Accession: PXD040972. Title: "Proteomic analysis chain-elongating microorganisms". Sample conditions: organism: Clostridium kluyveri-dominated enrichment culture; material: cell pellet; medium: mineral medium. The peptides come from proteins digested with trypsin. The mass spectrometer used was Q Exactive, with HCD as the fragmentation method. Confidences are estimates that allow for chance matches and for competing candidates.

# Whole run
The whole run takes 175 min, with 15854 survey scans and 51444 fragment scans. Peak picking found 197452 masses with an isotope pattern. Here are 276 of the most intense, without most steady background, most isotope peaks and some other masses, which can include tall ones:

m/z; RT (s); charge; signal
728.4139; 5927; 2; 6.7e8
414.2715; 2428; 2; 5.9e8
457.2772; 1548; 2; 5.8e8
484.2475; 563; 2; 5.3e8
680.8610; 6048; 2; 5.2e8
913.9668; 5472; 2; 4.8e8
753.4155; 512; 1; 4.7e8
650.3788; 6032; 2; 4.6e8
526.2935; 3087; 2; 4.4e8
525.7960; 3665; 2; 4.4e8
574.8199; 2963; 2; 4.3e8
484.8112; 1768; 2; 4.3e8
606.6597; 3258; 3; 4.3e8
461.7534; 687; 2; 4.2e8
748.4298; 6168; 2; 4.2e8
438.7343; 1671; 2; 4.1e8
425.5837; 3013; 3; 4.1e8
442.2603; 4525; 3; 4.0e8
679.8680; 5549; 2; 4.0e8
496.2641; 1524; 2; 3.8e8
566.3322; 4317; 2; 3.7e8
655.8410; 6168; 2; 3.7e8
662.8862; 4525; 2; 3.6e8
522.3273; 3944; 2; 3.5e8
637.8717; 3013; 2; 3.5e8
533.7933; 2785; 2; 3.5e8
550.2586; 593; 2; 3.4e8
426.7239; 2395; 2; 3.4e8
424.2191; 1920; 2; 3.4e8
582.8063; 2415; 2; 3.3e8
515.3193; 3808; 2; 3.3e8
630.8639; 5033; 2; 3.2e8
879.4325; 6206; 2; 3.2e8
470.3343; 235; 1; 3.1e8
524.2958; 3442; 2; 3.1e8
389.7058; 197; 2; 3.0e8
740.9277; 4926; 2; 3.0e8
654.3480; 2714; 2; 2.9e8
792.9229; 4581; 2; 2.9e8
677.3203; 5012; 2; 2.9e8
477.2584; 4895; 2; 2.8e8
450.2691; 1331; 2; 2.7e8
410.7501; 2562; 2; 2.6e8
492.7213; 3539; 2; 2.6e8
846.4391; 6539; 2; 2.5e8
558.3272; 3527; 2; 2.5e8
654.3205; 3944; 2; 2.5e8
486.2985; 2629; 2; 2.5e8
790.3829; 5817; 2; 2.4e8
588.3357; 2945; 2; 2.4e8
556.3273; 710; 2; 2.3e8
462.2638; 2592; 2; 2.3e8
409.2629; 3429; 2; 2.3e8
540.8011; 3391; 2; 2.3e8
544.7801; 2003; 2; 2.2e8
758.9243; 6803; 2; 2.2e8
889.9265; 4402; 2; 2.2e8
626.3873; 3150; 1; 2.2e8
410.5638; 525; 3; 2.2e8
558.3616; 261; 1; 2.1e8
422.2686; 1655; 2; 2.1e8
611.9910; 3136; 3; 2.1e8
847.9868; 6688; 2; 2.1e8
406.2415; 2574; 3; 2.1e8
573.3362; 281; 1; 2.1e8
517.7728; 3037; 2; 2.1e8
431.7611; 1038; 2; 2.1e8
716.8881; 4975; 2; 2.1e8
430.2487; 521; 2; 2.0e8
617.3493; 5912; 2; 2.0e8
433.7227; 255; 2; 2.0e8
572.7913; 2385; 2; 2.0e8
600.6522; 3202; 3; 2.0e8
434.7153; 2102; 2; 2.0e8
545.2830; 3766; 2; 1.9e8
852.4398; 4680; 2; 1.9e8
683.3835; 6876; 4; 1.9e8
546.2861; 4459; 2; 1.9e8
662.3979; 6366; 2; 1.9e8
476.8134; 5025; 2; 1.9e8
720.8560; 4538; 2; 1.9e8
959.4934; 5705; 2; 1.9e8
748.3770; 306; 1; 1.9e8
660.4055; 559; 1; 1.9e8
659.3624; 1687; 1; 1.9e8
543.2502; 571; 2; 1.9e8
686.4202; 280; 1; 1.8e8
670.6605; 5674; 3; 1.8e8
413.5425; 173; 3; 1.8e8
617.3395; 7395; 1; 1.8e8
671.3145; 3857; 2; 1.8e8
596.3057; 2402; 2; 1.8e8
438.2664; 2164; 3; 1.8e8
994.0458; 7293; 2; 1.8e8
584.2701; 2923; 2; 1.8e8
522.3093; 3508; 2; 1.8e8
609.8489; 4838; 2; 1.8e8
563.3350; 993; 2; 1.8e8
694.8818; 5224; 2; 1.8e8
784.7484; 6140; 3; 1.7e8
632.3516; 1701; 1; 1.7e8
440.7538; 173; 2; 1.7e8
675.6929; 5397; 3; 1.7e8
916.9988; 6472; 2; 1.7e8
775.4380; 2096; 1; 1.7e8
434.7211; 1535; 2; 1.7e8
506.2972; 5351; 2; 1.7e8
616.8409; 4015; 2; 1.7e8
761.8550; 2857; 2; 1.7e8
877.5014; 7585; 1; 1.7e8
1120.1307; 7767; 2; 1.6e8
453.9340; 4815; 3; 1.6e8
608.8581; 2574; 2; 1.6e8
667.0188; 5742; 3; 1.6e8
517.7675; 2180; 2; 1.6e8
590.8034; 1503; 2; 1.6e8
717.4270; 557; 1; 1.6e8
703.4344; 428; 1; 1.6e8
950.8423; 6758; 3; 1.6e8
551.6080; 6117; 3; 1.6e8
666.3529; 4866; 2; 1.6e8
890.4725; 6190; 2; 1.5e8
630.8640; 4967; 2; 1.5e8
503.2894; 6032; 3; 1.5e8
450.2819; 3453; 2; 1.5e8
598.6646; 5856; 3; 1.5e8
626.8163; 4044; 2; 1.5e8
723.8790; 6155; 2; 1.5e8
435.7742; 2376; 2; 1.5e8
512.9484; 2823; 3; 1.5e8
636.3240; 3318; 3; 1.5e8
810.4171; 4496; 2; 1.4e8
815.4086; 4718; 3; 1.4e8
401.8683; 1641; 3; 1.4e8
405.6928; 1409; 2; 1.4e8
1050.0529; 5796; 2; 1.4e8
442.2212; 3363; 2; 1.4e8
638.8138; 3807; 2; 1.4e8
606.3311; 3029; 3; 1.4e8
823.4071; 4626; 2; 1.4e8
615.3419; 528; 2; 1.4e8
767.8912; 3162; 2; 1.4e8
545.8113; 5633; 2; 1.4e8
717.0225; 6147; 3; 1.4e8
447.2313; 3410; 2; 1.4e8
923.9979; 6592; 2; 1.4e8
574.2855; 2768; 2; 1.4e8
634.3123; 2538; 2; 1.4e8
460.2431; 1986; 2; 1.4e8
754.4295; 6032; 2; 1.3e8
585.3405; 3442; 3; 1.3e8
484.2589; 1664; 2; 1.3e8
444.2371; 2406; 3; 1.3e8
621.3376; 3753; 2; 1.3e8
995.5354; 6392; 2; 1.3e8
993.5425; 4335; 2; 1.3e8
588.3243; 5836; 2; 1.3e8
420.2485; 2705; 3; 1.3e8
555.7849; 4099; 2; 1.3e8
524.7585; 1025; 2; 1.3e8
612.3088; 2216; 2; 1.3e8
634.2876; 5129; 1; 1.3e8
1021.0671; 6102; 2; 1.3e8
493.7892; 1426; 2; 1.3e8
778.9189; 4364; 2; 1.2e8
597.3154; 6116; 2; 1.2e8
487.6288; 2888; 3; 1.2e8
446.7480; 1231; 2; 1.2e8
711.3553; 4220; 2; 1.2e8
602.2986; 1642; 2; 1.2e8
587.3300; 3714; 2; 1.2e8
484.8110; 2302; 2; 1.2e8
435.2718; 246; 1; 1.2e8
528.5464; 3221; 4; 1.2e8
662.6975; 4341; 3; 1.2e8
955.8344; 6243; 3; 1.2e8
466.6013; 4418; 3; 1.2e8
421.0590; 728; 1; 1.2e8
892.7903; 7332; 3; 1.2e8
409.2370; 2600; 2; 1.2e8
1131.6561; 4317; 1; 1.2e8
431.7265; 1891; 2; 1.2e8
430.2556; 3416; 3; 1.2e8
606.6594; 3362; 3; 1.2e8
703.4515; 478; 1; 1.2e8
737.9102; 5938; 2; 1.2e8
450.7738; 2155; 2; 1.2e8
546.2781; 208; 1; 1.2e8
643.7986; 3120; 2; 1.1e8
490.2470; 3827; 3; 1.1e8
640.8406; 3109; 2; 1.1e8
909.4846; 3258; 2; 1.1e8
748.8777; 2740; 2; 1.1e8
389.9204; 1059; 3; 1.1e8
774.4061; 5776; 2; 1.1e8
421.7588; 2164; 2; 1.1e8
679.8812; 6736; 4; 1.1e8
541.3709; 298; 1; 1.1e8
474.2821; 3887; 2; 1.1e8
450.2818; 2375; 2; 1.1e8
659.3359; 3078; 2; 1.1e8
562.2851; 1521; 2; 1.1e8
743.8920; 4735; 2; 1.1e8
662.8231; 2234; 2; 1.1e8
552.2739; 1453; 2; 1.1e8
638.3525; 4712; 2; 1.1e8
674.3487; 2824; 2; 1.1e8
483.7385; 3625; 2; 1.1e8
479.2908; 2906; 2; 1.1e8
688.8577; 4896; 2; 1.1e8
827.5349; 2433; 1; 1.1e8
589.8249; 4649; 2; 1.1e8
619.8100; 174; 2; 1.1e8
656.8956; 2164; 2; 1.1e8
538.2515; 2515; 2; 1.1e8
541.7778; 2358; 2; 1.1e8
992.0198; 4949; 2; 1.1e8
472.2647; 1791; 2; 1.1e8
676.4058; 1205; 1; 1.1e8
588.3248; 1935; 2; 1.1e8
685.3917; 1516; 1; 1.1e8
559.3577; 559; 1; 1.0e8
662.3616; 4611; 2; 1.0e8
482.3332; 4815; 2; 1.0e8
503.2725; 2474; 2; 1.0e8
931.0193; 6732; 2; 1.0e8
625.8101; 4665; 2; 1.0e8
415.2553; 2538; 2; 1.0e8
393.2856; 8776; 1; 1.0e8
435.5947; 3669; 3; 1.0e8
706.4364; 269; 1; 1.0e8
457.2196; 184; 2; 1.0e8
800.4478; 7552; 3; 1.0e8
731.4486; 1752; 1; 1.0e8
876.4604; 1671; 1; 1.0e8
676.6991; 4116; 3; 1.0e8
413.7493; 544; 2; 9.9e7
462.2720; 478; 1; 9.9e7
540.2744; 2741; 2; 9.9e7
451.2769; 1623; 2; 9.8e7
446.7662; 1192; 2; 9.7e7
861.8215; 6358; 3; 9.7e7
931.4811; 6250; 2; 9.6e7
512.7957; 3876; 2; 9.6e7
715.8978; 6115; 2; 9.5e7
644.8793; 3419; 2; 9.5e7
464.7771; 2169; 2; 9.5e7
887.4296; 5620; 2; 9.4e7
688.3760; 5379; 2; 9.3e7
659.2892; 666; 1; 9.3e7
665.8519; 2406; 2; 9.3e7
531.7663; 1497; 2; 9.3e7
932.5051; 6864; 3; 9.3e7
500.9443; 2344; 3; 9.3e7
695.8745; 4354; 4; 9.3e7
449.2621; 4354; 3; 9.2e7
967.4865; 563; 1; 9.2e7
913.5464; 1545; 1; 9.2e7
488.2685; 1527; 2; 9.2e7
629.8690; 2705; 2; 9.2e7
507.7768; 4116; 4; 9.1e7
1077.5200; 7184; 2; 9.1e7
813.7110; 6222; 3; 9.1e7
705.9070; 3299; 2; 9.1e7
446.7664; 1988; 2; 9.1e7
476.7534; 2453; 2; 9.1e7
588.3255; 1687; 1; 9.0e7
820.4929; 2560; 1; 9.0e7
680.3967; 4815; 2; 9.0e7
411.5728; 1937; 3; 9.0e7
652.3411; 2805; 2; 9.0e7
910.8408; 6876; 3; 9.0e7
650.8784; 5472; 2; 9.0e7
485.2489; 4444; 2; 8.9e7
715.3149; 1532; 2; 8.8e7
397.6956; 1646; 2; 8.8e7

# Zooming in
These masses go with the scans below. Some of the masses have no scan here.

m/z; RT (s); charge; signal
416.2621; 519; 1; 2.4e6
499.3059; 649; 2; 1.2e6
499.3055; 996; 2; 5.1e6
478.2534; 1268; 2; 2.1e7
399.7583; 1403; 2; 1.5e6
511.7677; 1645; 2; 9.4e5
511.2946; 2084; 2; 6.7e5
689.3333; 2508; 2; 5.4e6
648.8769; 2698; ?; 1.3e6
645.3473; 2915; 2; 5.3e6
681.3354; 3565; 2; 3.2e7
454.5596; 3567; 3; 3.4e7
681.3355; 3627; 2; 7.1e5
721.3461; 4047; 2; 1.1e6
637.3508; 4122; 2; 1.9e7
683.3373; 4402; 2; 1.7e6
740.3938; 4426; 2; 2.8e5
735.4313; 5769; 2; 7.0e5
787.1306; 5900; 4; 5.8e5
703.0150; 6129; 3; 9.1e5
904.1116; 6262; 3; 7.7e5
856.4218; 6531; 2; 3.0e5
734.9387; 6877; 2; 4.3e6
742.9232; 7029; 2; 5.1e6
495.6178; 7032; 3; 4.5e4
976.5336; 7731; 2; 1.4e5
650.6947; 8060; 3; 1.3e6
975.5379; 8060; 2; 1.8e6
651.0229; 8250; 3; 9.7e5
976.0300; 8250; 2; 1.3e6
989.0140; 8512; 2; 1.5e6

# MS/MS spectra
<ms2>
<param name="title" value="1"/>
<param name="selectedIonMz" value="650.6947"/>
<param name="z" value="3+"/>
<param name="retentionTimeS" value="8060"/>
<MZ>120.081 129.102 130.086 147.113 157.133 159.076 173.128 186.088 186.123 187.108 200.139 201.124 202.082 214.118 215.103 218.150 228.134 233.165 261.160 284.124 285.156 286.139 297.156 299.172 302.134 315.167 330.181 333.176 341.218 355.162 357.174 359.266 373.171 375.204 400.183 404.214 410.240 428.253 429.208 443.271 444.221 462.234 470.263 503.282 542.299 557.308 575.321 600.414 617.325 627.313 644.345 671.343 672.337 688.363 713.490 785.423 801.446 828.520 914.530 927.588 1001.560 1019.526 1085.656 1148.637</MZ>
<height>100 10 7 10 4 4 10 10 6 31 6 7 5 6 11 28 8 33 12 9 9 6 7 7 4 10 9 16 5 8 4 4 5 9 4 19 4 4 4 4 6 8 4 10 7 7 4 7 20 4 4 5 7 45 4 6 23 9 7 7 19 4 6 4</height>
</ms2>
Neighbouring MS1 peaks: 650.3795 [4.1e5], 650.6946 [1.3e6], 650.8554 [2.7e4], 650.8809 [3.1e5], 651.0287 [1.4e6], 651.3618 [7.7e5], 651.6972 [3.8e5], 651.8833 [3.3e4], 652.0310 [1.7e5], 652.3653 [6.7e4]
Peak labels: 147.113 = y1, 218.150 = y2, 333.176 = y3, 404.214 = y4, 503.282 = y5, 617.325 = y6, 688.363 = y7, 801.446 = y8, 914.530 = y9, 1001.560 = y10, 1148.637 = y11, 261.160 = b2, 375.204 = b3, 462.234 = b4, 575.321 = b5, 129.102 = y1-H2O, 130.086 = y1-NH3, 200.139 = y2-H2O, 201.124 = y2-NH3, 315.167 = y3-H2O, 444.221 = b4-H2O, 557.308 = b5-H2O, 672.337 = b6-NH3, 785.423 = b7-NH3, 1019.526 = b9-NH3, 233.165 = a2, 186.088 = int. AN, 186.123 = int. NV-CO, 202.082 = int. NS, 214.118 = int. NV, 228.134 = int. IN, 285.156 = int. ANV, 286.139 = int. VAD, 299.172 = int. LAN, 341.218 = int. LNL, 357.174 = int. VADA, 400.183 = int. NVAD, 428.253 = int. INSL, 429.208 = int. NSLN, 120.081 = immonium F
Peptide matches:
  FINSLNLFSLLANVADAK | 99%
Likely interfering peptide: DVSAVDLGAIVIK, charge 2, m/z 650.38; its peaks: 215.103 = b2, 302.134 = b3, 359.266 = y3, 373.171 = b4, 713.490 = y7, 828.520 = y8, 927.588 = y9, 1085.656 = y11

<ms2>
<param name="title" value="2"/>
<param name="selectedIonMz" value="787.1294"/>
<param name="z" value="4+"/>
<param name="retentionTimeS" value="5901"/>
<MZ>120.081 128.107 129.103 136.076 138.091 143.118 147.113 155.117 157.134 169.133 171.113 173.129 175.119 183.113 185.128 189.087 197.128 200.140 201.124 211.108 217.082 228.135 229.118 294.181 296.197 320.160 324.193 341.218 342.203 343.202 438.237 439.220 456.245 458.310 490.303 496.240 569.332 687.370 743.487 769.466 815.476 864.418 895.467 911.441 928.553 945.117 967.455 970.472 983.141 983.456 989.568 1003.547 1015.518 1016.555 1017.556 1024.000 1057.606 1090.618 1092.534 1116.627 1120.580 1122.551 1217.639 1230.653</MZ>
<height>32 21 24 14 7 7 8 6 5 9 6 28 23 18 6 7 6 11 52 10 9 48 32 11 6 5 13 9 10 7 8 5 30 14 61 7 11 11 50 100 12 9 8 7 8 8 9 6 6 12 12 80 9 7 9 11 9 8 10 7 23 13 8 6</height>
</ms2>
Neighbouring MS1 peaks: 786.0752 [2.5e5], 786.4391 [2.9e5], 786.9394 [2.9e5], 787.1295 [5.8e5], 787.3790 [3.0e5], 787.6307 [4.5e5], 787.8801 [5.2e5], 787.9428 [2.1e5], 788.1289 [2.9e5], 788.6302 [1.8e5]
Peak labels: -
Peptide matches: unassigned

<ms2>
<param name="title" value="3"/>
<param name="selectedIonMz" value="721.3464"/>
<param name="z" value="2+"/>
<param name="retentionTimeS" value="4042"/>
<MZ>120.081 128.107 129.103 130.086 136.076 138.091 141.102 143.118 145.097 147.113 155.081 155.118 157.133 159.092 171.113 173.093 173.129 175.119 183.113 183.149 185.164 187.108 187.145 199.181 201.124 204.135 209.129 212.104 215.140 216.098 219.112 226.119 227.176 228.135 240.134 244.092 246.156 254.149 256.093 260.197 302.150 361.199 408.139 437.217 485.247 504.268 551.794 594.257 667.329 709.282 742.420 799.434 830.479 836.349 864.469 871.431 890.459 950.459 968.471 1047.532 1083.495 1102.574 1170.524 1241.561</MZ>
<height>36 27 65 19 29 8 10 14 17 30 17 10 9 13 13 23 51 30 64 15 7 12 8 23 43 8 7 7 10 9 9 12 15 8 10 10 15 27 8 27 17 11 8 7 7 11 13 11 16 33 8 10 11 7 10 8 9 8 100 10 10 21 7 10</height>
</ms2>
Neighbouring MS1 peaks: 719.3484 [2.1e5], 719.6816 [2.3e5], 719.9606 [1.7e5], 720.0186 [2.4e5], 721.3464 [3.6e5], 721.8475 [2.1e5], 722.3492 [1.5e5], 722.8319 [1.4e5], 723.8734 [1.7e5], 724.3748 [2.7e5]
Peak labels: 147.113 = y1, 260.197 = y2, 504.268 = y4, 667.329 = y5, 871.431 = y7, 968.471 = y8, 1083.495 = y9, 1170.524 = y10, 1241.561 = y11, 201.124 = b2, 129.103 = y1-H2O, 130.086 = y1-NH3, 950.459 = y8-H2O, 183.113 = b2-H2O, 254.149 = b3-H2O, 173.129 = a2, 145.097 = int. TA-CO, 155.081 = int. PG, 173.093 = int. TA, 302.150 = int. PGF, 408.139 = int. YED, 594.257 = int. PGFYE, 709.282 = int. PGFYED, 120.081 = immonium F, 136.076 = immonium Y
Peptide matches:
  VTASDPGFYEDIK | 99%

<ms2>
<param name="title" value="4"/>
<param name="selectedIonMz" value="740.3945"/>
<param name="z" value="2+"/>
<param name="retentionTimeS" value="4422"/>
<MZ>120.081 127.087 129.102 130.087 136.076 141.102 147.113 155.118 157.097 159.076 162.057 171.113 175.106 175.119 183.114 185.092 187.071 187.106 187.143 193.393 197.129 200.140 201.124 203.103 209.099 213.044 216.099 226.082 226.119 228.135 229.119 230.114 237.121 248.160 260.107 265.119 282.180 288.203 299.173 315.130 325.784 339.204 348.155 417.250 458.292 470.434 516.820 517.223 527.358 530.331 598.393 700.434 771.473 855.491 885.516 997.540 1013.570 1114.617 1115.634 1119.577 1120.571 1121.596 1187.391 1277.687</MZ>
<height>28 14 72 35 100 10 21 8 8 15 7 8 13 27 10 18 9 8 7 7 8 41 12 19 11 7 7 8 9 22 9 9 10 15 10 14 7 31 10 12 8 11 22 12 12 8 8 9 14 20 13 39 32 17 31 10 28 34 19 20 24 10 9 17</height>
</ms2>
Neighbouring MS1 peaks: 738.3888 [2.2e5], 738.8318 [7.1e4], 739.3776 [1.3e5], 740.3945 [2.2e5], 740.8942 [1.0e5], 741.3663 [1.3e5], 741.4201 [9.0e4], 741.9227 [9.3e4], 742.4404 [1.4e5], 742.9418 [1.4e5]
Peak labels: 175.119 = y1, 288.203 = y2, 417.250 = y3, 530.331 = y4, 700.434 = y6, 771.473 = y7, 885.516 = y8, 1013.570 = y9, 1114.617 = y10, 1277.687 = y11, 203.103 = b2, 185.092 = b2-H2O, 348.155 = b3-H2O, 175.106 = a2, 136.076 = immonium Y
Peptide matches:
  TTYTQNAGILELR | 99%

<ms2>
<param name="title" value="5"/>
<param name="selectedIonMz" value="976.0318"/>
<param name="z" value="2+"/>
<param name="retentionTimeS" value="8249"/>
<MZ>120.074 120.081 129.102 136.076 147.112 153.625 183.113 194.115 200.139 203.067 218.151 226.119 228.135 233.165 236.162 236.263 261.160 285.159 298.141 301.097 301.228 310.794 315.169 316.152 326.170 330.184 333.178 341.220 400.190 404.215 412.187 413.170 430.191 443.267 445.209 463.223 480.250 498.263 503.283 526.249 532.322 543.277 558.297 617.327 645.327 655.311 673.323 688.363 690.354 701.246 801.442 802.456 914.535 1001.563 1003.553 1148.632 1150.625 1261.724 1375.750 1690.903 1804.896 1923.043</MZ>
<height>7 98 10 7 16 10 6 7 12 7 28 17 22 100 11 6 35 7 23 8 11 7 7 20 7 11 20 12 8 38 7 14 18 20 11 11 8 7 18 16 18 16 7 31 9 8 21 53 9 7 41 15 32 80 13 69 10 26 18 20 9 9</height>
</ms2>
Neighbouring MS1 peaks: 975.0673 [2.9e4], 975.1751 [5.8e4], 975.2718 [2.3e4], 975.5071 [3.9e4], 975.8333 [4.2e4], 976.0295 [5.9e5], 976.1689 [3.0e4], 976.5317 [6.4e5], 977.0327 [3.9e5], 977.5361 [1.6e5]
Compared with scan 1, the neutral mass is about 0.99 Da heavier. Shared peaks include that scan's y4, y5, y6, y7, y8, y9, y10 and y11. Moved by the same mass: that scan's b4 to 463.223.
Peak labels: 147.112 = y1, 218.151 = y2, 333.178 = y3, 404.215 = y4, 503.283 = y5, 617.327 = y6, 688.363 = y7, 801.442 = y8, 914.535 = y9, 1001.563 = y10, 1148.632 = y11, 1261.724 = y12, 1375.750 = y13, 1690.903 = y16, 261.160 = b2, 463.223 = b4, 690.354 = b6, 1150.625 = b10, 129.102 = y1-H2O, 200.139 = y2-H2O, 315.169 = y3-H2O, 316.152 = y3-NH3, 445.209 = b4-H2O, 558.297 = b5-H2O, 673.323 = b6-NH3, 233.165 = a2, 203.067 = int. N[Deamidated]S, 228.135 = int. LN, 341.220 = int. LNL, 430.191 = int. N[Deamidated]SLN, 120.081 = immonium F
Peptide matches:
  FIN[Deamidated]SLNLFSLLANVADAK | 98%

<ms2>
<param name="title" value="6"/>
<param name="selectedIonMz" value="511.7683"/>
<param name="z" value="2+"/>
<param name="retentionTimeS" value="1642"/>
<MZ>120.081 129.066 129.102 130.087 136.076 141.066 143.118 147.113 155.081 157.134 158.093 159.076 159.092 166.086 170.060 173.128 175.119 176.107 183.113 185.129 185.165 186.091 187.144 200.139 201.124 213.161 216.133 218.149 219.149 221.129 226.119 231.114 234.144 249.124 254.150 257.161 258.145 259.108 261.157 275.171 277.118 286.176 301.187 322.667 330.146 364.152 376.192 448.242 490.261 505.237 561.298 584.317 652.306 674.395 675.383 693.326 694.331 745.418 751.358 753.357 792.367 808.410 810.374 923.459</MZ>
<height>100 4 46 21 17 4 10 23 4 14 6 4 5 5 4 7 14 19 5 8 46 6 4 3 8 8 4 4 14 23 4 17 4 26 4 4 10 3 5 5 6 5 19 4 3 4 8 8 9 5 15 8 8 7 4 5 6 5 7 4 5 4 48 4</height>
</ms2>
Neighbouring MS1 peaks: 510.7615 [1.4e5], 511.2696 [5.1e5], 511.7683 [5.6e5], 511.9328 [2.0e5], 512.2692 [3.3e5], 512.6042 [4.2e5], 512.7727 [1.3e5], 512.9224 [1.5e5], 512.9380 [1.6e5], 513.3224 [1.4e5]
Peak labels: 175.119 = y1, 376.192 = y3, 505.237 = y4, 652.306 = y5, 753.357 = y6, 810.374 = y7, 923.459 = y8, 213.161 = b2, 158.093 = y1-NH3, 792.367 = y7-H2O, 185.165 = a2, 120.081 = immonium F
Peptide matches:
  VIGTFENSR | 99%

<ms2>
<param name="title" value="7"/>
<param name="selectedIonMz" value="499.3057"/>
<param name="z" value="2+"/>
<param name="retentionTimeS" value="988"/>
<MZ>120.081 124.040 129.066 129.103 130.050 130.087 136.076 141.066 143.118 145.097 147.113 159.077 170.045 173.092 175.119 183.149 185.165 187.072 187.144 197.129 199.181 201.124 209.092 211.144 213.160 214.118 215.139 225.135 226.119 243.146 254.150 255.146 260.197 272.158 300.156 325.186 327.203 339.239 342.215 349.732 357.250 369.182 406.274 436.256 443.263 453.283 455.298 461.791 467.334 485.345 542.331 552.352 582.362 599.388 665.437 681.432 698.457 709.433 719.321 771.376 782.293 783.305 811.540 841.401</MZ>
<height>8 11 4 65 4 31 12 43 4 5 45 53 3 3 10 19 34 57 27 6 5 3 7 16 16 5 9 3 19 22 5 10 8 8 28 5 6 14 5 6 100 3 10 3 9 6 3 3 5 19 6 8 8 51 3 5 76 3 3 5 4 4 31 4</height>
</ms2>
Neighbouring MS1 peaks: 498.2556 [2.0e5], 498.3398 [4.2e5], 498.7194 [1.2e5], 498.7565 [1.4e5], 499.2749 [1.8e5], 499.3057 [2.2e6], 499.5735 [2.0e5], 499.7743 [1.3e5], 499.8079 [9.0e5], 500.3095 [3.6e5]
Peak labels: 147.113 = y1, 260.197 = y2, 357.250 = y3, 485.345 = y4, 599.388 = y5, 698.457 = y6, 349.732 = y6²⁺, 811.540 = y7, 406.274 = y7²⁺, 187.072 = b2, 300.156 = b3, 129.103 = y1-H2O, 130.087 = y1-NH3, 339.239 = y3-H2O, 467.334 = y4-H2O, 582.362 = y5-NH3, 681.432 = y6-NH3, 461.791 = y8-H2O²⁺, 159.077 = a2, 272.158 = a3, 183.149 = int. PI-CO, 185.165 = int. IV-CO, 211.144 = int. PI, 213.160 = int. IV, 214.118 = int. VN, 243.146 = int. NK, 327.203 = int. IVN, 342.215 = int. VNK, 453.283 = int. NKPI, 455.298 = int. IVNK
Peptide matches:
  GEIVNKPIK | 99%

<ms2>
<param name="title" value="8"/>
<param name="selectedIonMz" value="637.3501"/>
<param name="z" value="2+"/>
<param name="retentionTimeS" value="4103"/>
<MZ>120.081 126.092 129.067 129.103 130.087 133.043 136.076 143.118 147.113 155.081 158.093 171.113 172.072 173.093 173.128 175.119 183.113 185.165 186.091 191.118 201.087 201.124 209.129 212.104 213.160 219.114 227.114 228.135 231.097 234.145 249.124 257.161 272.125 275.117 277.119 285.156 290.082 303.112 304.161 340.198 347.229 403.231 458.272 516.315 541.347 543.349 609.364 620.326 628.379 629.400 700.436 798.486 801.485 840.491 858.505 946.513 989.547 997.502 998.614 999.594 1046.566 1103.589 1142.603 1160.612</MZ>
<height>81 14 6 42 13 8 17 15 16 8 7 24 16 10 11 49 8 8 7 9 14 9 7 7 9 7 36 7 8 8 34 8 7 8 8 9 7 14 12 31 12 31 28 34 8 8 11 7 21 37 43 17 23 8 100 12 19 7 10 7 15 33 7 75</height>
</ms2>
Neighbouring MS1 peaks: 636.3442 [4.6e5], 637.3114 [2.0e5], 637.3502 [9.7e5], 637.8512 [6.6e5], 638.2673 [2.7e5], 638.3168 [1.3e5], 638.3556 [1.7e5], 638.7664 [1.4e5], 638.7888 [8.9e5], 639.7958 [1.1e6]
Peak labels: 175.119 = y1, 304.161 = y2, 403.231 = y3, 516.315 = y4, 629.400 = y5, 700.436 = y6, 801.485 = y7, 858.505 = y8, 989.547 = y9, 1046.566 = y10, 1103.589 = y11, 1160.612 = y12, 171.113 = b2, 228.135 = b3, 285.156 = b4, 158.093 = y1-NH3, 840.491 = y8-H2O, 1142.603 = y12-H2O, 143.118 = a2, 257.161 = a4, 155.081 = int. TA-H2O, 172.072 = int. GGG, 173.093 = int. TA, 185.165 = int. IV-CO, 213.160 = int. IV, 303.112 = int. GGGM
Peptide matches:
  IGGGMGTALIVER | 99%

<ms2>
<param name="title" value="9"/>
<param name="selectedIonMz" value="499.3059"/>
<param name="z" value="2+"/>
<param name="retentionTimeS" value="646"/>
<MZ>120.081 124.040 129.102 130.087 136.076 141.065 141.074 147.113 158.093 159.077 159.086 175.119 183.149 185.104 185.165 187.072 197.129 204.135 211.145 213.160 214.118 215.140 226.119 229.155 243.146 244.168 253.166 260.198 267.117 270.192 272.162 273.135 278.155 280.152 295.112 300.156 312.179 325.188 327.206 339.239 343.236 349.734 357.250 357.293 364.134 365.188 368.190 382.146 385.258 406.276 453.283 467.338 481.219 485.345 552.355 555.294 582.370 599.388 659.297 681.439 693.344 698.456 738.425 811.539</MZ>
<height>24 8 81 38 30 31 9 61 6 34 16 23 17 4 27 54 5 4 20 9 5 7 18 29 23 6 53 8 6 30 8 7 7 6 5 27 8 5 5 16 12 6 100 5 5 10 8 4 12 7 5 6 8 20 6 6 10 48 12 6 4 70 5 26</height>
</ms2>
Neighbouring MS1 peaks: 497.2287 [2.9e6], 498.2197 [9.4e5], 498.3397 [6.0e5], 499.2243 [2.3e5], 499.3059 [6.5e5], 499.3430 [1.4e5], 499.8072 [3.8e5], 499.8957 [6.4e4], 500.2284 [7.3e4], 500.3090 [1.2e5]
Same precursor as scan 7, but 6 min earlier. Recurring here: scan 7's y2, y3, y4, y5, y6, y6²⁺, y7 and y7²⁺.
Peak labels: 147.113 = y1, 260.198 = y2, 357.250 = y3, 485.345 = y4, 599.388 = y5, 698.456 = y6, 349.734 = y6²⁺, 811.539 = y7, 406.276 = y7²⁺, 187.072 = b2, 300.156 = b3, 129.102 = y1-H2O, 130.087 = y1-NH3, 339.239 = y3-H2O, 312.179 = b6-H2O²⁺, 159.077 = a2, 272.162 = a3, 183.149 = int. PI-CO, 185.165 = int. IV-CO, 211.145 = int. PI, 213.160 = int. IV, 214.118 = int. VN, 243.146 = int. NK, 327.206 = int. IVN, 453.283 = int. NKPI
Peptide matches:
  GEIVNKPIK | 99%

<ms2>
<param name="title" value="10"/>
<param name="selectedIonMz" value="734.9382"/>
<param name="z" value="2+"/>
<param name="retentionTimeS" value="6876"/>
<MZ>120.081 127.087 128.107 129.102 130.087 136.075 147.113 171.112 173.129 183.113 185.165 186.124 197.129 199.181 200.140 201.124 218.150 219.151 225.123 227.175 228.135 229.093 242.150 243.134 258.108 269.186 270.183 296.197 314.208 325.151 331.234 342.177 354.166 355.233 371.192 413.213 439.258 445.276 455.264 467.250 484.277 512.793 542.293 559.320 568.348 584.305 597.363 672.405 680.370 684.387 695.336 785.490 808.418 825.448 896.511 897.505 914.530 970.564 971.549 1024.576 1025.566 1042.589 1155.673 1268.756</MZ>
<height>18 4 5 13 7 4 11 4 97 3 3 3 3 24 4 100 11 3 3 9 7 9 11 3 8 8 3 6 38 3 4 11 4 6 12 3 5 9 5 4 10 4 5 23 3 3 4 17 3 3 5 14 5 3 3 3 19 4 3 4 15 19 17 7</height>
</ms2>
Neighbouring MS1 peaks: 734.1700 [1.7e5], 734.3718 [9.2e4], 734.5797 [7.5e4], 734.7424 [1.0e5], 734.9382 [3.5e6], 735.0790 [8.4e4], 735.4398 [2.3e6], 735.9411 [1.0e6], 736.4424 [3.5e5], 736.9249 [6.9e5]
Peak labels: 147.113 = y1, 218.150 = y2, 331.234 = y3, 445.276 = y4, 559.320 = y5, 672.405 = y6, 785.490 = y7, 914.530 = y8, 1042.589 = y9, 1155.673 = y10, 1268.756 = y11, 201.124 = b2, 314.208 = b3, 684.387 = b6, 129.102 = y1-H2O, 130.087 = y1-NH3, 200.140 = y2-H2O, 542.293 = y5-NH3, 897.505 = y8-NH3, 1024.576 = y9-H2O, 1025.566 = y9-NH3, 512.793 = y9-H2O²⁺, 183.113 = b2-H2O, 296.197 = b3-H2O, 173.129 = a2, 199.181 = int. II-CO, 225.123 = int. EL-H2O, 227.175 = int. II, 228.135 = int. IN, 229.093 = int. NN, 242.150 = int. IQ, 243.134 = int. EL, 258.108 = int. QE, 342.177 = int. INN, 355.233 = int. IIQ, 371.192 = int. IQE, 413.213 = int. NNIA, 455.264 = int. LINN, 484.277 = int. IIQE
Peptide matches:
  TVIIQELINNIAK | 99%

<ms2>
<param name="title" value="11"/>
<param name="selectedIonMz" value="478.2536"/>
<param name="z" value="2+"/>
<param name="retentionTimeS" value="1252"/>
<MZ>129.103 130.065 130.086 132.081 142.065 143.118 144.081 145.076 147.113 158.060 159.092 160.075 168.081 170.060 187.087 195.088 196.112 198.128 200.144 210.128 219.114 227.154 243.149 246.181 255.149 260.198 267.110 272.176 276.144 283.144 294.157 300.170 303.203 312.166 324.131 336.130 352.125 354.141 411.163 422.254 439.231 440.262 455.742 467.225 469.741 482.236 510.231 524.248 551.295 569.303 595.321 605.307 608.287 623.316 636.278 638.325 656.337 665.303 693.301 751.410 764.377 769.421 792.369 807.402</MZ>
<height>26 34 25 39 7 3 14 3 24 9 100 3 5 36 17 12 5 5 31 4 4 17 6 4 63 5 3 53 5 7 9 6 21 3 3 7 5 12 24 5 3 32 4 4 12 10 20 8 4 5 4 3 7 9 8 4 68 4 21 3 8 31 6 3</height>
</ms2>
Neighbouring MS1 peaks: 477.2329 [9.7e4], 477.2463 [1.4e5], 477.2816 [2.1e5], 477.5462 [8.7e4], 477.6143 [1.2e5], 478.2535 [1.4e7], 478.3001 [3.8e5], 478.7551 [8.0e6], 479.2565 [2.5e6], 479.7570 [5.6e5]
Peak labels: 147.113 = y1, 246.181 = y2, 303.203 = y3, 440.262 = y4, 569.303 = y5, 656.337 = y6, 769.421 = y7, 300.170 = b2, 129.103 = y1-H2O, 130.086 = y1-NH3, 422.254 = y4-H2O, 551.295 = y5-H2O, 638.325 = y6-H2O, 751.410 = y7-H2O, 272.176 = a2, 469.741 = precursor-NH3²⁺, 195.088 = int. HG, 267.110 = int. EH, 294.157 = int. HGV, 324.131 = int. EHG, 336.130 = int. SEH-H2O, 354.141 = int. SEH, 411.163 = int. SEHG, 467.225 = int. LSEH, 159.092 = immonium W
Peptide matches:
  WLSEHGVK | 99%

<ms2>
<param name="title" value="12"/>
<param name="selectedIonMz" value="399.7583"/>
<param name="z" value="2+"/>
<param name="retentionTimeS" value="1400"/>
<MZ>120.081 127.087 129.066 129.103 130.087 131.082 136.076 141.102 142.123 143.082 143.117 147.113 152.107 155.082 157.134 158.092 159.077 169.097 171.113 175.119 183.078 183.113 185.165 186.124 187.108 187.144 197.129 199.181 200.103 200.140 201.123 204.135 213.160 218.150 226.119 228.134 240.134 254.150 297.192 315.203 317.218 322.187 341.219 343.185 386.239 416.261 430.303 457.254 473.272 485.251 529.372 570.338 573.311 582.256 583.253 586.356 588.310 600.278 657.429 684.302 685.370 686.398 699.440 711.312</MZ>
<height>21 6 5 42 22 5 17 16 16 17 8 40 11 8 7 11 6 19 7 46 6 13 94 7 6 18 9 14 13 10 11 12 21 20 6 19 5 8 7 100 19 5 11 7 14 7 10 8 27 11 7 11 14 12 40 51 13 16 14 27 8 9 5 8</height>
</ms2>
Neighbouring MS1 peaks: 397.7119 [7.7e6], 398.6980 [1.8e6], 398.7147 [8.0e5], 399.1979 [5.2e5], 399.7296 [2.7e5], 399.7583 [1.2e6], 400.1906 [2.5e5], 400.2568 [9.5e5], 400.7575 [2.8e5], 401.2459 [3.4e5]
Peak labels: 147.113 = y1, 218.150 = y2, 315.203 = y3, 386.239 = y4, 473.272 = y5, 586.356 = y6, 699.440 = y7, 213.160 = b2, 129.103 = y1-H2O, 130.087 = y1-NH3, 200.140 = y2-H2O, 201.123 = y2-NH3, 297.192 = y3-H2O, 228.134 = y5-H2O²⁺, 341.219 = y7-H2O²⁺, 185.165 = a2, 131.082 = int. SA-CO, 141.102 = int. AP-CO, 159.077 = int. SA, 169.097 = int. AP, 240.134 = int. APA
Peptide matches:
  VIISAPAK | 99%

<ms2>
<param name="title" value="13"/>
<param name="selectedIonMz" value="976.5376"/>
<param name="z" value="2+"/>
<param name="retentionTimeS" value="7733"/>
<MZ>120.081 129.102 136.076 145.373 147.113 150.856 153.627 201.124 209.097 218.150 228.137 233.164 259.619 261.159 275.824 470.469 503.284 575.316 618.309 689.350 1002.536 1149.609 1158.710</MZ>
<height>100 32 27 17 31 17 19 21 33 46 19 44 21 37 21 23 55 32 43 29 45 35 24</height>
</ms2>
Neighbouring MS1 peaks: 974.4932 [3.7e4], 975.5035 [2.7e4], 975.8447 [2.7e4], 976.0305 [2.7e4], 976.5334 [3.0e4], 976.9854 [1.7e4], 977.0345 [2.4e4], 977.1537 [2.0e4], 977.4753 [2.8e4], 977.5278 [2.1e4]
Peak labels: 147.113 = y1, 218.150 = y2, 503.284 = y5, 618.309 = y6, 1002.536 = y10, 261.159 = b2, 575.316 = b5, 689.350 = b6, 1149.609 = b10, 129.102 = y1-H2O, 201.124 = y2-NH3, 233.164 = a2, 120.081 = immonium F
Peptide matches:
  FINSLNLFSLLAN[Deamidated]VADAK via the M+1 peak | 65%
  anything else | 35%

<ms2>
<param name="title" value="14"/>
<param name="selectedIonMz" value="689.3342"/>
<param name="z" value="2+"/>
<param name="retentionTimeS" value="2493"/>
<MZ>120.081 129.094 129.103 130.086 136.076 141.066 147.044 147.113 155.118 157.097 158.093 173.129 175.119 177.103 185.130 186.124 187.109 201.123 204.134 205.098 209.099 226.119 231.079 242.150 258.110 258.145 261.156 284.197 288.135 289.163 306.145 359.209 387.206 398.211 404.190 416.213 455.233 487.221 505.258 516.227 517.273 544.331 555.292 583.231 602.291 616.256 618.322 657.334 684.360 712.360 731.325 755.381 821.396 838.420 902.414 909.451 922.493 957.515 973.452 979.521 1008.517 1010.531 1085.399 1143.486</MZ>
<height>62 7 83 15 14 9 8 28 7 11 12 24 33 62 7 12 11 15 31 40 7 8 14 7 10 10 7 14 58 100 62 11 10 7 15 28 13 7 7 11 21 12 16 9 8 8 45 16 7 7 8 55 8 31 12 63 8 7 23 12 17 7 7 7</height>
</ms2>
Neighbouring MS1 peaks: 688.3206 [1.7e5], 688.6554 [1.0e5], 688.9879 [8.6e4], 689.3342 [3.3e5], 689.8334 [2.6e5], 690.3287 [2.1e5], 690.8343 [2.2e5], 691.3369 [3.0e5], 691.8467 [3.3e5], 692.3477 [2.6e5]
Peak labels: 175.119 = y1, 289.163 = y3, 404.190 = y4, 517.273 = y5, 618.322 = y6, 755.381 = y7, 902.414 = y8, 973.452 = y9, 205.098 = b2, 306.145 = b3, 158.093 = y1-NH3, 838.420 = y8-CH4SO, 909.451 = y9-CH4SO, 1008.517 = y10-CH4SO, 288.135 = b3-H2O, 387.206 = b4-H2O, 177.103 = a2, 657.334 = precursor-CH4SO²⁺, 173.129 = int. TV-CO, 201.123 = int. TV, 120.081 = immonium F
Peptide matches:
  GFTVAM[Oxidation]HTLDGGR | 99%

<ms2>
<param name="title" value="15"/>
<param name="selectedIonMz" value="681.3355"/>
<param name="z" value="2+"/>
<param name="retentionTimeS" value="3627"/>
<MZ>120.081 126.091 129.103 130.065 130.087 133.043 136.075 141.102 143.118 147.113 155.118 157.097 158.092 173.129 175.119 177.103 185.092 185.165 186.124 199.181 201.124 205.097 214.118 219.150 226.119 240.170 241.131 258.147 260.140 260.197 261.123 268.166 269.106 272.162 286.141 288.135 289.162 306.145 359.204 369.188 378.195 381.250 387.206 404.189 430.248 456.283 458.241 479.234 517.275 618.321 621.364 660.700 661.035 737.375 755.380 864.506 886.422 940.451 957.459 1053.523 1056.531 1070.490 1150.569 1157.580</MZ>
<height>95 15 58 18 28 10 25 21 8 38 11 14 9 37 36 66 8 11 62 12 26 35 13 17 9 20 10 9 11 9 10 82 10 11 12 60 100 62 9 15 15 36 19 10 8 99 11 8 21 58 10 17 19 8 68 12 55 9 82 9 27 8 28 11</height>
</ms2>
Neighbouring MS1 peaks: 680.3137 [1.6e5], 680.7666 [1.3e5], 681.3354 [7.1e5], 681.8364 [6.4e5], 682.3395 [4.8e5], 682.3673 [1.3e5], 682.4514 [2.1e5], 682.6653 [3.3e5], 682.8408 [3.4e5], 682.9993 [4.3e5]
Relative to scan 14, this peptide measures about 16.00 Da lighter. Recurring here: that scan's b2, b3, y1, y3, y4, y5, y6 and y7. Shifted by that mass: scan 14's y8 to 886.422, y9 to 957.459.
Peak labels: 175.119 = y1, 289.162 = y3, 404.189 = y4, 517.275 = y5, 618.321 = y6, 755.380 = y7, 378.195 = y7²⁺, 886.422 = y8, 957.459 = y9, 479.234 = y9²⁺, 1056.531 = y10, 1157.580 = y11, 205.097 = b2, 306.145 = b3, 158.092 = y1-NH3, 737.375 = y7-H2O, 369.188 = y7-H2O²⁺, 288.135 = b3-H2O, 387.206 = b4-H2O, 458.241 = b5-H2O, 177.103 = a2, 173.129 = int. TV-CO, 201.124 = int. TV, 269.106 = int. MH, 272.162 = int. TVA, 286.141 = int. LDG, 120.081 = immonium F
Peptide matches:
  GFTVAMHTLDGGR | 99%

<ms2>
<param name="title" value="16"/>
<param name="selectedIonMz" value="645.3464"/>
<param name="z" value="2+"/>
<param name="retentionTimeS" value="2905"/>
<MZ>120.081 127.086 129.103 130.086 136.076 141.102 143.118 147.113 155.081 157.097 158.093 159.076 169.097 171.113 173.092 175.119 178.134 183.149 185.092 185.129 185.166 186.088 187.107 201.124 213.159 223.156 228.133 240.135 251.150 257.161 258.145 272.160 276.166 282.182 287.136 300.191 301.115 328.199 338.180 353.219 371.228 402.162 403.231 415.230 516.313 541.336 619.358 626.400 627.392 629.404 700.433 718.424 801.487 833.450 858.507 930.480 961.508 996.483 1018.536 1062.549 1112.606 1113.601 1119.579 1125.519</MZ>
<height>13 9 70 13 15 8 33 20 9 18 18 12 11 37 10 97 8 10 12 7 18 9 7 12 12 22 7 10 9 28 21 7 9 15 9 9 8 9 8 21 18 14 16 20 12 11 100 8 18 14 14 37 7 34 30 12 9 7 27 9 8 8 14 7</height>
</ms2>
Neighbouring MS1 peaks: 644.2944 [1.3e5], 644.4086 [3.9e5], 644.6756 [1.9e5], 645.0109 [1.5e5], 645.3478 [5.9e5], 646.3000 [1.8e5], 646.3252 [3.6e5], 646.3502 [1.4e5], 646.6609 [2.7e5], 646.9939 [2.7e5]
Against scan 8, the neutral mass is about 15.99 Da heavier. Recurring here: scan 8's b3, y1, y3, y4, y5, y6, y7 and y8. Shifted by that mass: scan 8's y10 to 1062.549, y11 to 1119.579.
Peak labels: 175.119 = y1, 403.231 = y3, 516.313 = y4, 629.404 = y5, 700.433 = y6, 801.487 = y7, 858.507 = y8, 1062.549 = y10, 1119.579 = y11, 171.113 = b2, 228.133 = b3, 158.093 = y1-NH3, 287.136 = y2-NH3, 1112.606 = y12-CH4SO, 143.118 = a2, 1113.601 = y12-CH4SO iso1
Peptide matches:
  IGGGM[Oxidation]GTALIVER | 99%

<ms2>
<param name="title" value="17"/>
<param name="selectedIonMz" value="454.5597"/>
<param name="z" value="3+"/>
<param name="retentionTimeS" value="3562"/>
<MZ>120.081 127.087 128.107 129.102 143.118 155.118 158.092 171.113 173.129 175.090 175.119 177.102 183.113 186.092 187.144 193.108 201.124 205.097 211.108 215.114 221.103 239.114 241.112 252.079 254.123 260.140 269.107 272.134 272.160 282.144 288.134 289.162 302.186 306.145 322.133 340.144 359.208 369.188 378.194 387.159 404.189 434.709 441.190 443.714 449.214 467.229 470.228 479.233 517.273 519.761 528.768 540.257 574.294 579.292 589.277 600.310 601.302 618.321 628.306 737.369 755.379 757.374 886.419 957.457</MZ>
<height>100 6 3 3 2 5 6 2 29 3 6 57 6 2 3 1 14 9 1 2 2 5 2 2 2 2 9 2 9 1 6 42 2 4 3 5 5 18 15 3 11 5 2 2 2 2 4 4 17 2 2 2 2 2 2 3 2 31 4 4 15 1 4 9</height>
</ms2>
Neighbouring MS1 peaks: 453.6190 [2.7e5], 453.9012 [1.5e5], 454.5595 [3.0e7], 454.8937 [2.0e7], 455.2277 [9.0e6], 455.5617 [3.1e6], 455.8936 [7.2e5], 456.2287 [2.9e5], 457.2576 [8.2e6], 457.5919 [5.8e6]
Same neutral mass as scan 15, in a different charge state. Recurring here: scan 15's y4, y5, y6, y7, y7²⁺, y8, y9 and y9²⁺.
Peak labels: 175.119 = y1, 289.162 = y3, 404.189 = y4, 517.273 = y5, 618.321 = y6, 755.379 = y7, 378.194 = y7²⁺, 886.419 = y8, 443.714 = y8²⁺, 957.457 = y9, 479.233 = y9²⁺, 528.768 = y10²⁺, 579.292 = y11²⁺, 205.097 = b2, 306.145 = b3, 158.092 = y1-NH3, 215.114 = y2-NH3, 272.134 = y3-NH3, 387.159 = y4-NH3, 600.310 = y6-H2O, 737.369 = y7-H2O, 369.188 = y7-H2O²⁺, 434.709 = y8-H2O²⁺, 470.228 = y9-H2O²⁺, 519.761 = y10-H2O²⁺, 288.134 = b3-H2O, 589.277 = b6-H2O, 177.102 = a2, 143.118 = int. VA-CO, 171.113 = int. VA, 173.129 = int. TV-CO, 183.113 = int. TV-H2O, 201.124 = int. TV, 221.103 = int. HT-H2O, 239.114 = int. HT, 241.112 = int. MH-CO, 269.107 = int. MH, 272.160 = int. TVA, 340.144 = int. AMH, 441.190 = int. AMHT, 467.229 = int. HTLD, 120.081 = immonium F
Peptide matches:
  GFTVAMHTLDGGR | 99%

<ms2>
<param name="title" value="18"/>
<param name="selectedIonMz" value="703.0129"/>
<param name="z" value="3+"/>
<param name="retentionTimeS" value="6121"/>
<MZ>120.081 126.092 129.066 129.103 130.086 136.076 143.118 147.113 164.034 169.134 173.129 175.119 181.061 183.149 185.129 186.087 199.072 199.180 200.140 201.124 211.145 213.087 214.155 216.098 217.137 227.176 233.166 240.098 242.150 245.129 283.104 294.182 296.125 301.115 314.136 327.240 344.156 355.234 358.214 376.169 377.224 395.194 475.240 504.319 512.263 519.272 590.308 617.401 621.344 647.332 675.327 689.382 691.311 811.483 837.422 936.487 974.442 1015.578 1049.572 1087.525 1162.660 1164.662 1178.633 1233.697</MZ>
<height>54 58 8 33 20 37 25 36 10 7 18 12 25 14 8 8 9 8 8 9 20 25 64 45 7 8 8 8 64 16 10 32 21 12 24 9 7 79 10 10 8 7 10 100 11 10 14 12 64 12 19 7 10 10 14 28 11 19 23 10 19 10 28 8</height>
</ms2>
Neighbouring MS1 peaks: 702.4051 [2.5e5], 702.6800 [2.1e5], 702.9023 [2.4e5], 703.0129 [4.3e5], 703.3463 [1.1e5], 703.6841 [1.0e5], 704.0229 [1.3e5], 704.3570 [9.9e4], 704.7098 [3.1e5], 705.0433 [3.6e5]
Peak labels: 147.113 = y1, 294.182 = y2, 504.319 = y4, 617.401 = y5, 811.483 = y7, 1015.578 = y9, 1178.633 = y10, 216.098 = b2, 344.156 = b3, 129.103 = y1-H2O, 130.086 = y1-NH3, 199.072 = b2-NH3, 296.125 = int. PDT-H2O, 301.115 = int. QGD, 314.136 = int. PDT, 358.214 = int. PLF, 120.081 = immonium F, 136.076 = immonium Y
Peptide matches:
  SQQGDPDTVYGFGHIPLFK via the M+1 peak | 98%

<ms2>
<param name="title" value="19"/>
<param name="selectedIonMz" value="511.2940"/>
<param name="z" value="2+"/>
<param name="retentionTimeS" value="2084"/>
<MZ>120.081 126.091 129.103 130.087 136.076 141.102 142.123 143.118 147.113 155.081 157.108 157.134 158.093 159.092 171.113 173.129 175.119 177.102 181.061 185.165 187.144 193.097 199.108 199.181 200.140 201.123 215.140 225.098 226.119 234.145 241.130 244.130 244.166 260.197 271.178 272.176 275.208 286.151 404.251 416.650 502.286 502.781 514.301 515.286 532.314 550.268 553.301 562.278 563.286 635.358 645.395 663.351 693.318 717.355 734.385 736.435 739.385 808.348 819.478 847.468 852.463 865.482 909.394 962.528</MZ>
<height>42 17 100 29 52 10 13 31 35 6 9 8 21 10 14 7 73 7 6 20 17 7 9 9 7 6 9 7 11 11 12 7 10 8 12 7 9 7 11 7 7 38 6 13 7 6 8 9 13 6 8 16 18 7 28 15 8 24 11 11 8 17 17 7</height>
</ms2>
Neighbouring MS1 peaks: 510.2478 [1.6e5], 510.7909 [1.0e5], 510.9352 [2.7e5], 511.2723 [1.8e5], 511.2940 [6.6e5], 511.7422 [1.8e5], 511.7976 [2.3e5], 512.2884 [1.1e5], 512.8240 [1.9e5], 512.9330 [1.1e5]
Peak labels: 175.119 = y1, 550.268 = b4, 663.351 = b5, 734.385 = b6, 847.468 = b7, 157.108 = y1-H2O, 158.093 = y1-NH3, 271.178 = y2-NH3, 717.355 = b6-NH3, 635.358 = a5, 819.478 = a7, 502.286 = precursor-H2O²⁺, 502.781 = precursor-NH3²⁺, 120.081 = immonium F, 136.076 = immonium Y
Peptide matches:
  [Gln->pyro-Glu]-QKYFLAIR | 20%
  KDISMSVIK via the M+1 peak | 10%
  anything else | 70%
The fragments do not clearly separate these candidates.

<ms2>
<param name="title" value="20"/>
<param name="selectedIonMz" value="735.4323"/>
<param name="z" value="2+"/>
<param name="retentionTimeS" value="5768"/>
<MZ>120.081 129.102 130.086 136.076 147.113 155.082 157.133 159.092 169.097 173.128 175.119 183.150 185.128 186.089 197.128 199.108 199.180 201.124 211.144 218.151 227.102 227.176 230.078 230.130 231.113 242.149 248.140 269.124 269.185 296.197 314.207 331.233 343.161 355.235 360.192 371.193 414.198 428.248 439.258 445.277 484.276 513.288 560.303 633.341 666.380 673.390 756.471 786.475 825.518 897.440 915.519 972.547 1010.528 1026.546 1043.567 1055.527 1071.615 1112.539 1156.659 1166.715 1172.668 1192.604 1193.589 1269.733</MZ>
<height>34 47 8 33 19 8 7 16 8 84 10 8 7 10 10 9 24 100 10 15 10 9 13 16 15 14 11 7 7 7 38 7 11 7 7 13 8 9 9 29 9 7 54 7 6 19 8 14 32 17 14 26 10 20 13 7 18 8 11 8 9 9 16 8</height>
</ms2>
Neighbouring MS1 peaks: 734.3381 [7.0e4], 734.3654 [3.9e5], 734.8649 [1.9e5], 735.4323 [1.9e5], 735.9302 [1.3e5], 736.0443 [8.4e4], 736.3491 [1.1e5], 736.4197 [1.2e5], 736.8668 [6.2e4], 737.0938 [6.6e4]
Relative to scan 10, the neutral mass is about 0.99 Da heavier. The peaks in common include that scan's b2, b3, y1, y2, y3 and y4. Moved by the same mass: scan 10's y5 to 560.303, y6 to 673.390, y7 to 786.475, y8 to 915.519, y9 to 1043.567.
Peak labels: 147.113 = y1, 218.151 = y2, 331.233 = y3, 445.277 = y4, 560.303 = y5, 673.390 = y6, 786.475 = y7, 915.519 = y8, 1043.567 = y9, 1156.659 = y10, 1269.733 = y11, 201.124 = b2, 314.207 = b3, 129.102 = y1-H2O, 130.086 = y1-NH3, 428.248 = y4-NH3, 1026.546 = y9-NH3, 513.288 = y9-H2O²⁺, 296.197 = b3-H2O, 666.380 = b6-H2O, 173.128 = a2, 157.133 = int. IA-CO, 185.128 = int. IA, 199.180 = int. II-CO, 227.176 = int. II, 230.078 = int. N[Deamidated]N, 242.149 = int. IQ, 343.161 = int. IN[Deamidated]N, 355.235 = int. IIQ, 371.193 = int. IQE, 414.198 = int. N[Deamidated]NIA, 484.276 = int. IIQE
Peptide matches:
  TVIIQELIN[Deamidated]NIAK | 98%

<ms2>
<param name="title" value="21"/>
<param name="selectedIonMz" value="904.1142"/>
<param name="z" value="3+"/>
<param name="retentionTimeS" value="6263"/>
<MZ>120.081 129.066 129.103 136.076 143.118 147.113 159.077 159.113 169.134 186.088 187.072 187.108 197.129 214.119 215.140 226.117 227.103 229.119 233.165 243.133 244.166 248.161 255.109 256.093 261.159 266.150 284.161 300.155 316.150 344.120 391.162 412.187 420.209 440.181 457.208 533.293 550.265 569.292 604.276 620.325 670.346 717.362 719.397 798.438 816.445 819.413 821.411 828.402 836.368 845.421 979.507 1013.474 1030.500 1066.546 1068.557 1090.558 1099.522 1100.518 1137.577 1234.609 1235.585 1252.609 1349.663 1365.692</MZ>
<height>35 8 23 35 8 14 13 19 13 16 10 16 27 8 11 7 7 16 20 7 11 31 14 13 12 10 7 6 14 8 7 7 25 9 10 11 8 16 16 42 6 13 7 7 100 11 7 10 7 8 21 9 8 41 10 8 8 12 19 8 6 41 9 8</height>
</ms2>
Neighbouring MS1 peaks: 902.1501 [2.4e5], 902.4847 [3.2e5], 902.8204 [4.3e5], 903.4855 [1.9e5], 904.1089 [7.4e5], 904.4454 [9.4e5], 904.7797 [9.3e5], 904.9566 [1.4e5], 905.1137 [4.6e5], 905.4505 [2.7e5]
Peak labels: 147.113 = y1, 248.161 = y2, 420.209 = y4, 533.293 = y5, 620.325 = y6, 719.397 = y7, 816.445 = y8, 979.507 = y9, 1066.546 = y10, 1137.577 = y11, 569.292 = y11²⁺, 1252.609 = y12, 1365.692 = y13, 261.159 = b2, 604.276 = b5, 717.362 = b6, 845.421 = b7, 1030.500 = b9, 129.103 = y1-H2O, 798.438 = y8-H2O, 1234.609 = y12-H2O, 1235.585 = y12-NH3, 828.402 = b7-NH3, 1013.474 = b9-NH3, 1099.522 = b10-H2O, 1100.518 = b10-NH3, 233.165 = a2, 159.077 = int. AS, 159.113 = int. SV-CO, 169.134 = int. PV-CO, 186.088 = int. QG, 187.072 = int. N[Deamidated]A, 187.108 = int. SV, 197.129 = int. PV, 215.140 = int. EI-CO, 229.119 = int. DL, 243.133 = int. EI, 266.150 = int. PVS-H2O, 284.161 = int. PVS, 300.155 = int. IN[Deamidated]A, 316.150 = int. SVE, 344.120 = int. NND, 457.208 = int. LNND, 120.081 = immonium F, 136.076 = immonium Y
Peptide matches:
  FLNNDLQGQSVEIN[Deamidated]ASYPVSLGDTK | 90%

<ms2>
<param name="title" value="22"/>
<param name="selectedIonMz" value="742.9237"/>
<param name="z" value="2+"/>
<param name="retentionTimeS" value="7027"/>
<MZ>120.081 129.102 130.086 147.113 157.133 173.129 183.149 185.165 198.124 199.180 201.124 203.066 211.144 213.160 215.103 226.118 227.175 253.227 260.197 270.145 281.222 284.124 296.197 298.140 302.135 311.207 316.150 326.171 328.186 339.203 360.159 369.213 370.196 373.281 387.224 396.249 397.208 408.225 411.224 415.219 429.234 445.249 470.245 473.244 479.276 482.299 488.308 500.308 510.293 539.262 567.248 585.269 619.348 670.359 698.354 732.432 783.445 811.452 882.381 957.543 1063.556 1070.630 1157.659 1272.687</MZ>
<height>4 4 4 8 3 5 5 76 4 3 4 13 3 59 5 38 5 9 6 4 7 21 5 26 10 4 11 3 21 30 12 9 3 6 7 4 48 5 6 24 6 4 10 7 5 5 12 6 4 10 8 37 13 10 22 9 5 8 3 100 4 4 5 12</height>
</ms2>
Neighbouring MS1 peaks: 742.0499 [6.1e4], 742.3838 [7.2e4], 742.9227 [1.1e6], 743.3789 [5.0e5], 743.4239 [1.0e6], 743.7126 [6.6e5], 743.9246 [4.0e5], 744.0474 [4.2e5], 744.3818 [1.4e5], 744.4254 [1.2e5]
Peak labels: 147.113 = y1, 260.197 = y2, 373.281 = y3, 488.308 = y4, 619.348 = y5, 732.432 = y6, 957.543 = y8, 479.276 = y8²⁺, 1070.630 = y9, 1157.659 = y10, 1272.687 = y11, 213.160 = b2, 328.186 = b3, 415.219 = b4, 129.102 = y1-H2O, 130.086 = y1-NH3, 397.208 = b4-H2O, 510.293 = b5-H2O, 185.165 = a2, 387.224 = a4, 173.129 = int. SI-CO, 183.149 = int. IP-CO, 198.124 = int. PQ-CO, 199.180 = int. LI-CO, 201.124 = int. SI, 203.066 = int. DS, 211.144 = int. IP, 215.103 = int. VD, 226.118 = int. PQ, 227.175 = int. LI, 284.124 = int. VDS-H2O, 298.140 = int. DSI-H2O, 302.135 = int. VDS, 316.150 = int. DSI, 339.203 = int. IPQ, 360.159 = int. IMD, 470.245 = int. PQIM, 473.244 = int. IMDL, 585.269 = int. PQIMD, 698.354 = int. PQIMDL
Peptide matches:
  IVDSIPQIMDLIK | 99%

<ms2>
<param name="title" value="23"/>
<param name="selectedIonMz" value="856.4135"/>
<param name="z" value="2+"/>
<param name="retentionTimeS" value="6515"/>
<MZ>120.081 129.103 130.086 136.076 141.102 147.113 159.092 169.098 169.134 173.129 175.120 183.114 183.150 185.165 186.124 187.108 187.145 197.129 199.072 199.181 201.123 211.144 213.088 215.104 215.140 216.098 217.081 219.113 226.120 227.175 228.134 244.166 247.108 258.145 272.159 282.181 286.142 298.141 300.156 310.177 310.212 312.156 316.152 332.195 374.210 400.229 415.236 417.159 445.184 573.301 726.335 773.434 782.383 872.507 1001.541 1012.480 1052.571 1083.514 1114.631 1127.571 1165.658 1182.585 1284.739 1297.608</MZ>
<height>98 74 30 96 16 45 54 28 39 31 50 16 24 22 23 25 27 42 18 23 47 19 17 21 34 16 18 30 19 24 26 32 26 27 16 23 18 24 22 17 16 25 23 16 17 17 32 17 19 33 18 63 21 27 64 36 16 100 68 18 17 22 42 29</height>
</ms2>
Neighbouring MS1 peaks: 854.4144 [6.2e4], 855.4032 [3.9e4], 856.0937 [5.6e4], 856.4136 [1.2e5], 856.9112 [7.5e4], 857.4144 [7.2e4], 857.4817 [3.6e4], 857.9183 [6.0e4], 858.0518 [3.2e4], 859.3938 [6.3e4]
Peak labels: 175.120 = y1, 782.383 = y6, 1012.480 = y8, 1083.514 = y9, 1182.585 = y10, 1297.608 = y11, 201.123 = b2, 316.152 = b3, 183.114 = b2-H2O, 298.141 = b3-H2O, 173.129 = a2, 272.159 = int. VAT, 286.142 = int. DVA, 417.159 = int. SDVD, 120.081 = immonium F
Peptide matches:
  ISDVDVATEMTEFVR | 99%

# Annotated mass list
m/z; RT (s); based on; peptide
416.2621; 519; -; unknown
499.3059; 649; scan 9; GEIVNKPIK
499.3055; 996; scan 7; GEIVNKPIK
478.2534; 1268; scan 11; WLSEHGVK
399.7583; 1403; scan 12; VIISAPAK
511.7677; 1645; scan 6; VIGTFENSR
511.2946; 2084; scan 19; [Gln->pyro-Glu]-QKYFLAIR (only a guess)
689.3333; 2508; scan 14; GFTVAM[Oxidation]HTLDGGR
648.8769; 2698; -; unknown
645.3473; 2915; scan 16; IGGGM[Oxidation]GTALIVER
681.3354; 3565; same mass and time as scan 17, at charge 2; GFTVAMHTLDGGR
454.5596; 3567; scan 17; GFTVAMHTLDGGR
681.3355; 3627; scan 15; GFTVAMHTLDGGR
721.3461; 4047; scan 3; VTASDPGFYEDIK
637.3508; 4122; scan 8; IGGGMGTALIVER
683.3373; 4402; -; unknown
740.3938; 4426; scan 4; TTYTQNAGILELR
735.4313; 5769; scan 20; TVIIQELIN[Deamidated]NIAK
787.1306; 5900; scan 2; unknown
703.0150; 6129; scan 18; SQQGDPDTVYGFGHIPLFK via the M+1 peak
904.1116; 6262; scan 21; FLNNDLQGQSVEIN[Deamidated]ASYPVSLGDTK
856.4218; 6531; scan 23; ISDVDVATEMTEFVR
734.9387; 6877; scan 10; TVIIQELINNIAK
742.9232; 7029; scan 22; IVDSIPQIMDLIK
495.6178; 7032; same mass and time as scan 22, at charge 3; IVDSIPQIMDLIK
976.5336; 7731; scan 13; FINSLNLFSLLAN[Deamidated]VADAK via the M+1 peak (uncertain)
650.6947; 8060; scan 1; FINSLNLFSLLANVADAK
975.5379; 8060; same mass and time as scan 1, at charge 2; FINSLNLFSLLANVADAK
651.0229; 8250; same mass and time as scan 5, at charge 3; FIN[Deamidated]SLNLFSLLANVADAK
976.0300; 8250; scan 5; FIN[Deamidated]SLNLFSLLANVADAK
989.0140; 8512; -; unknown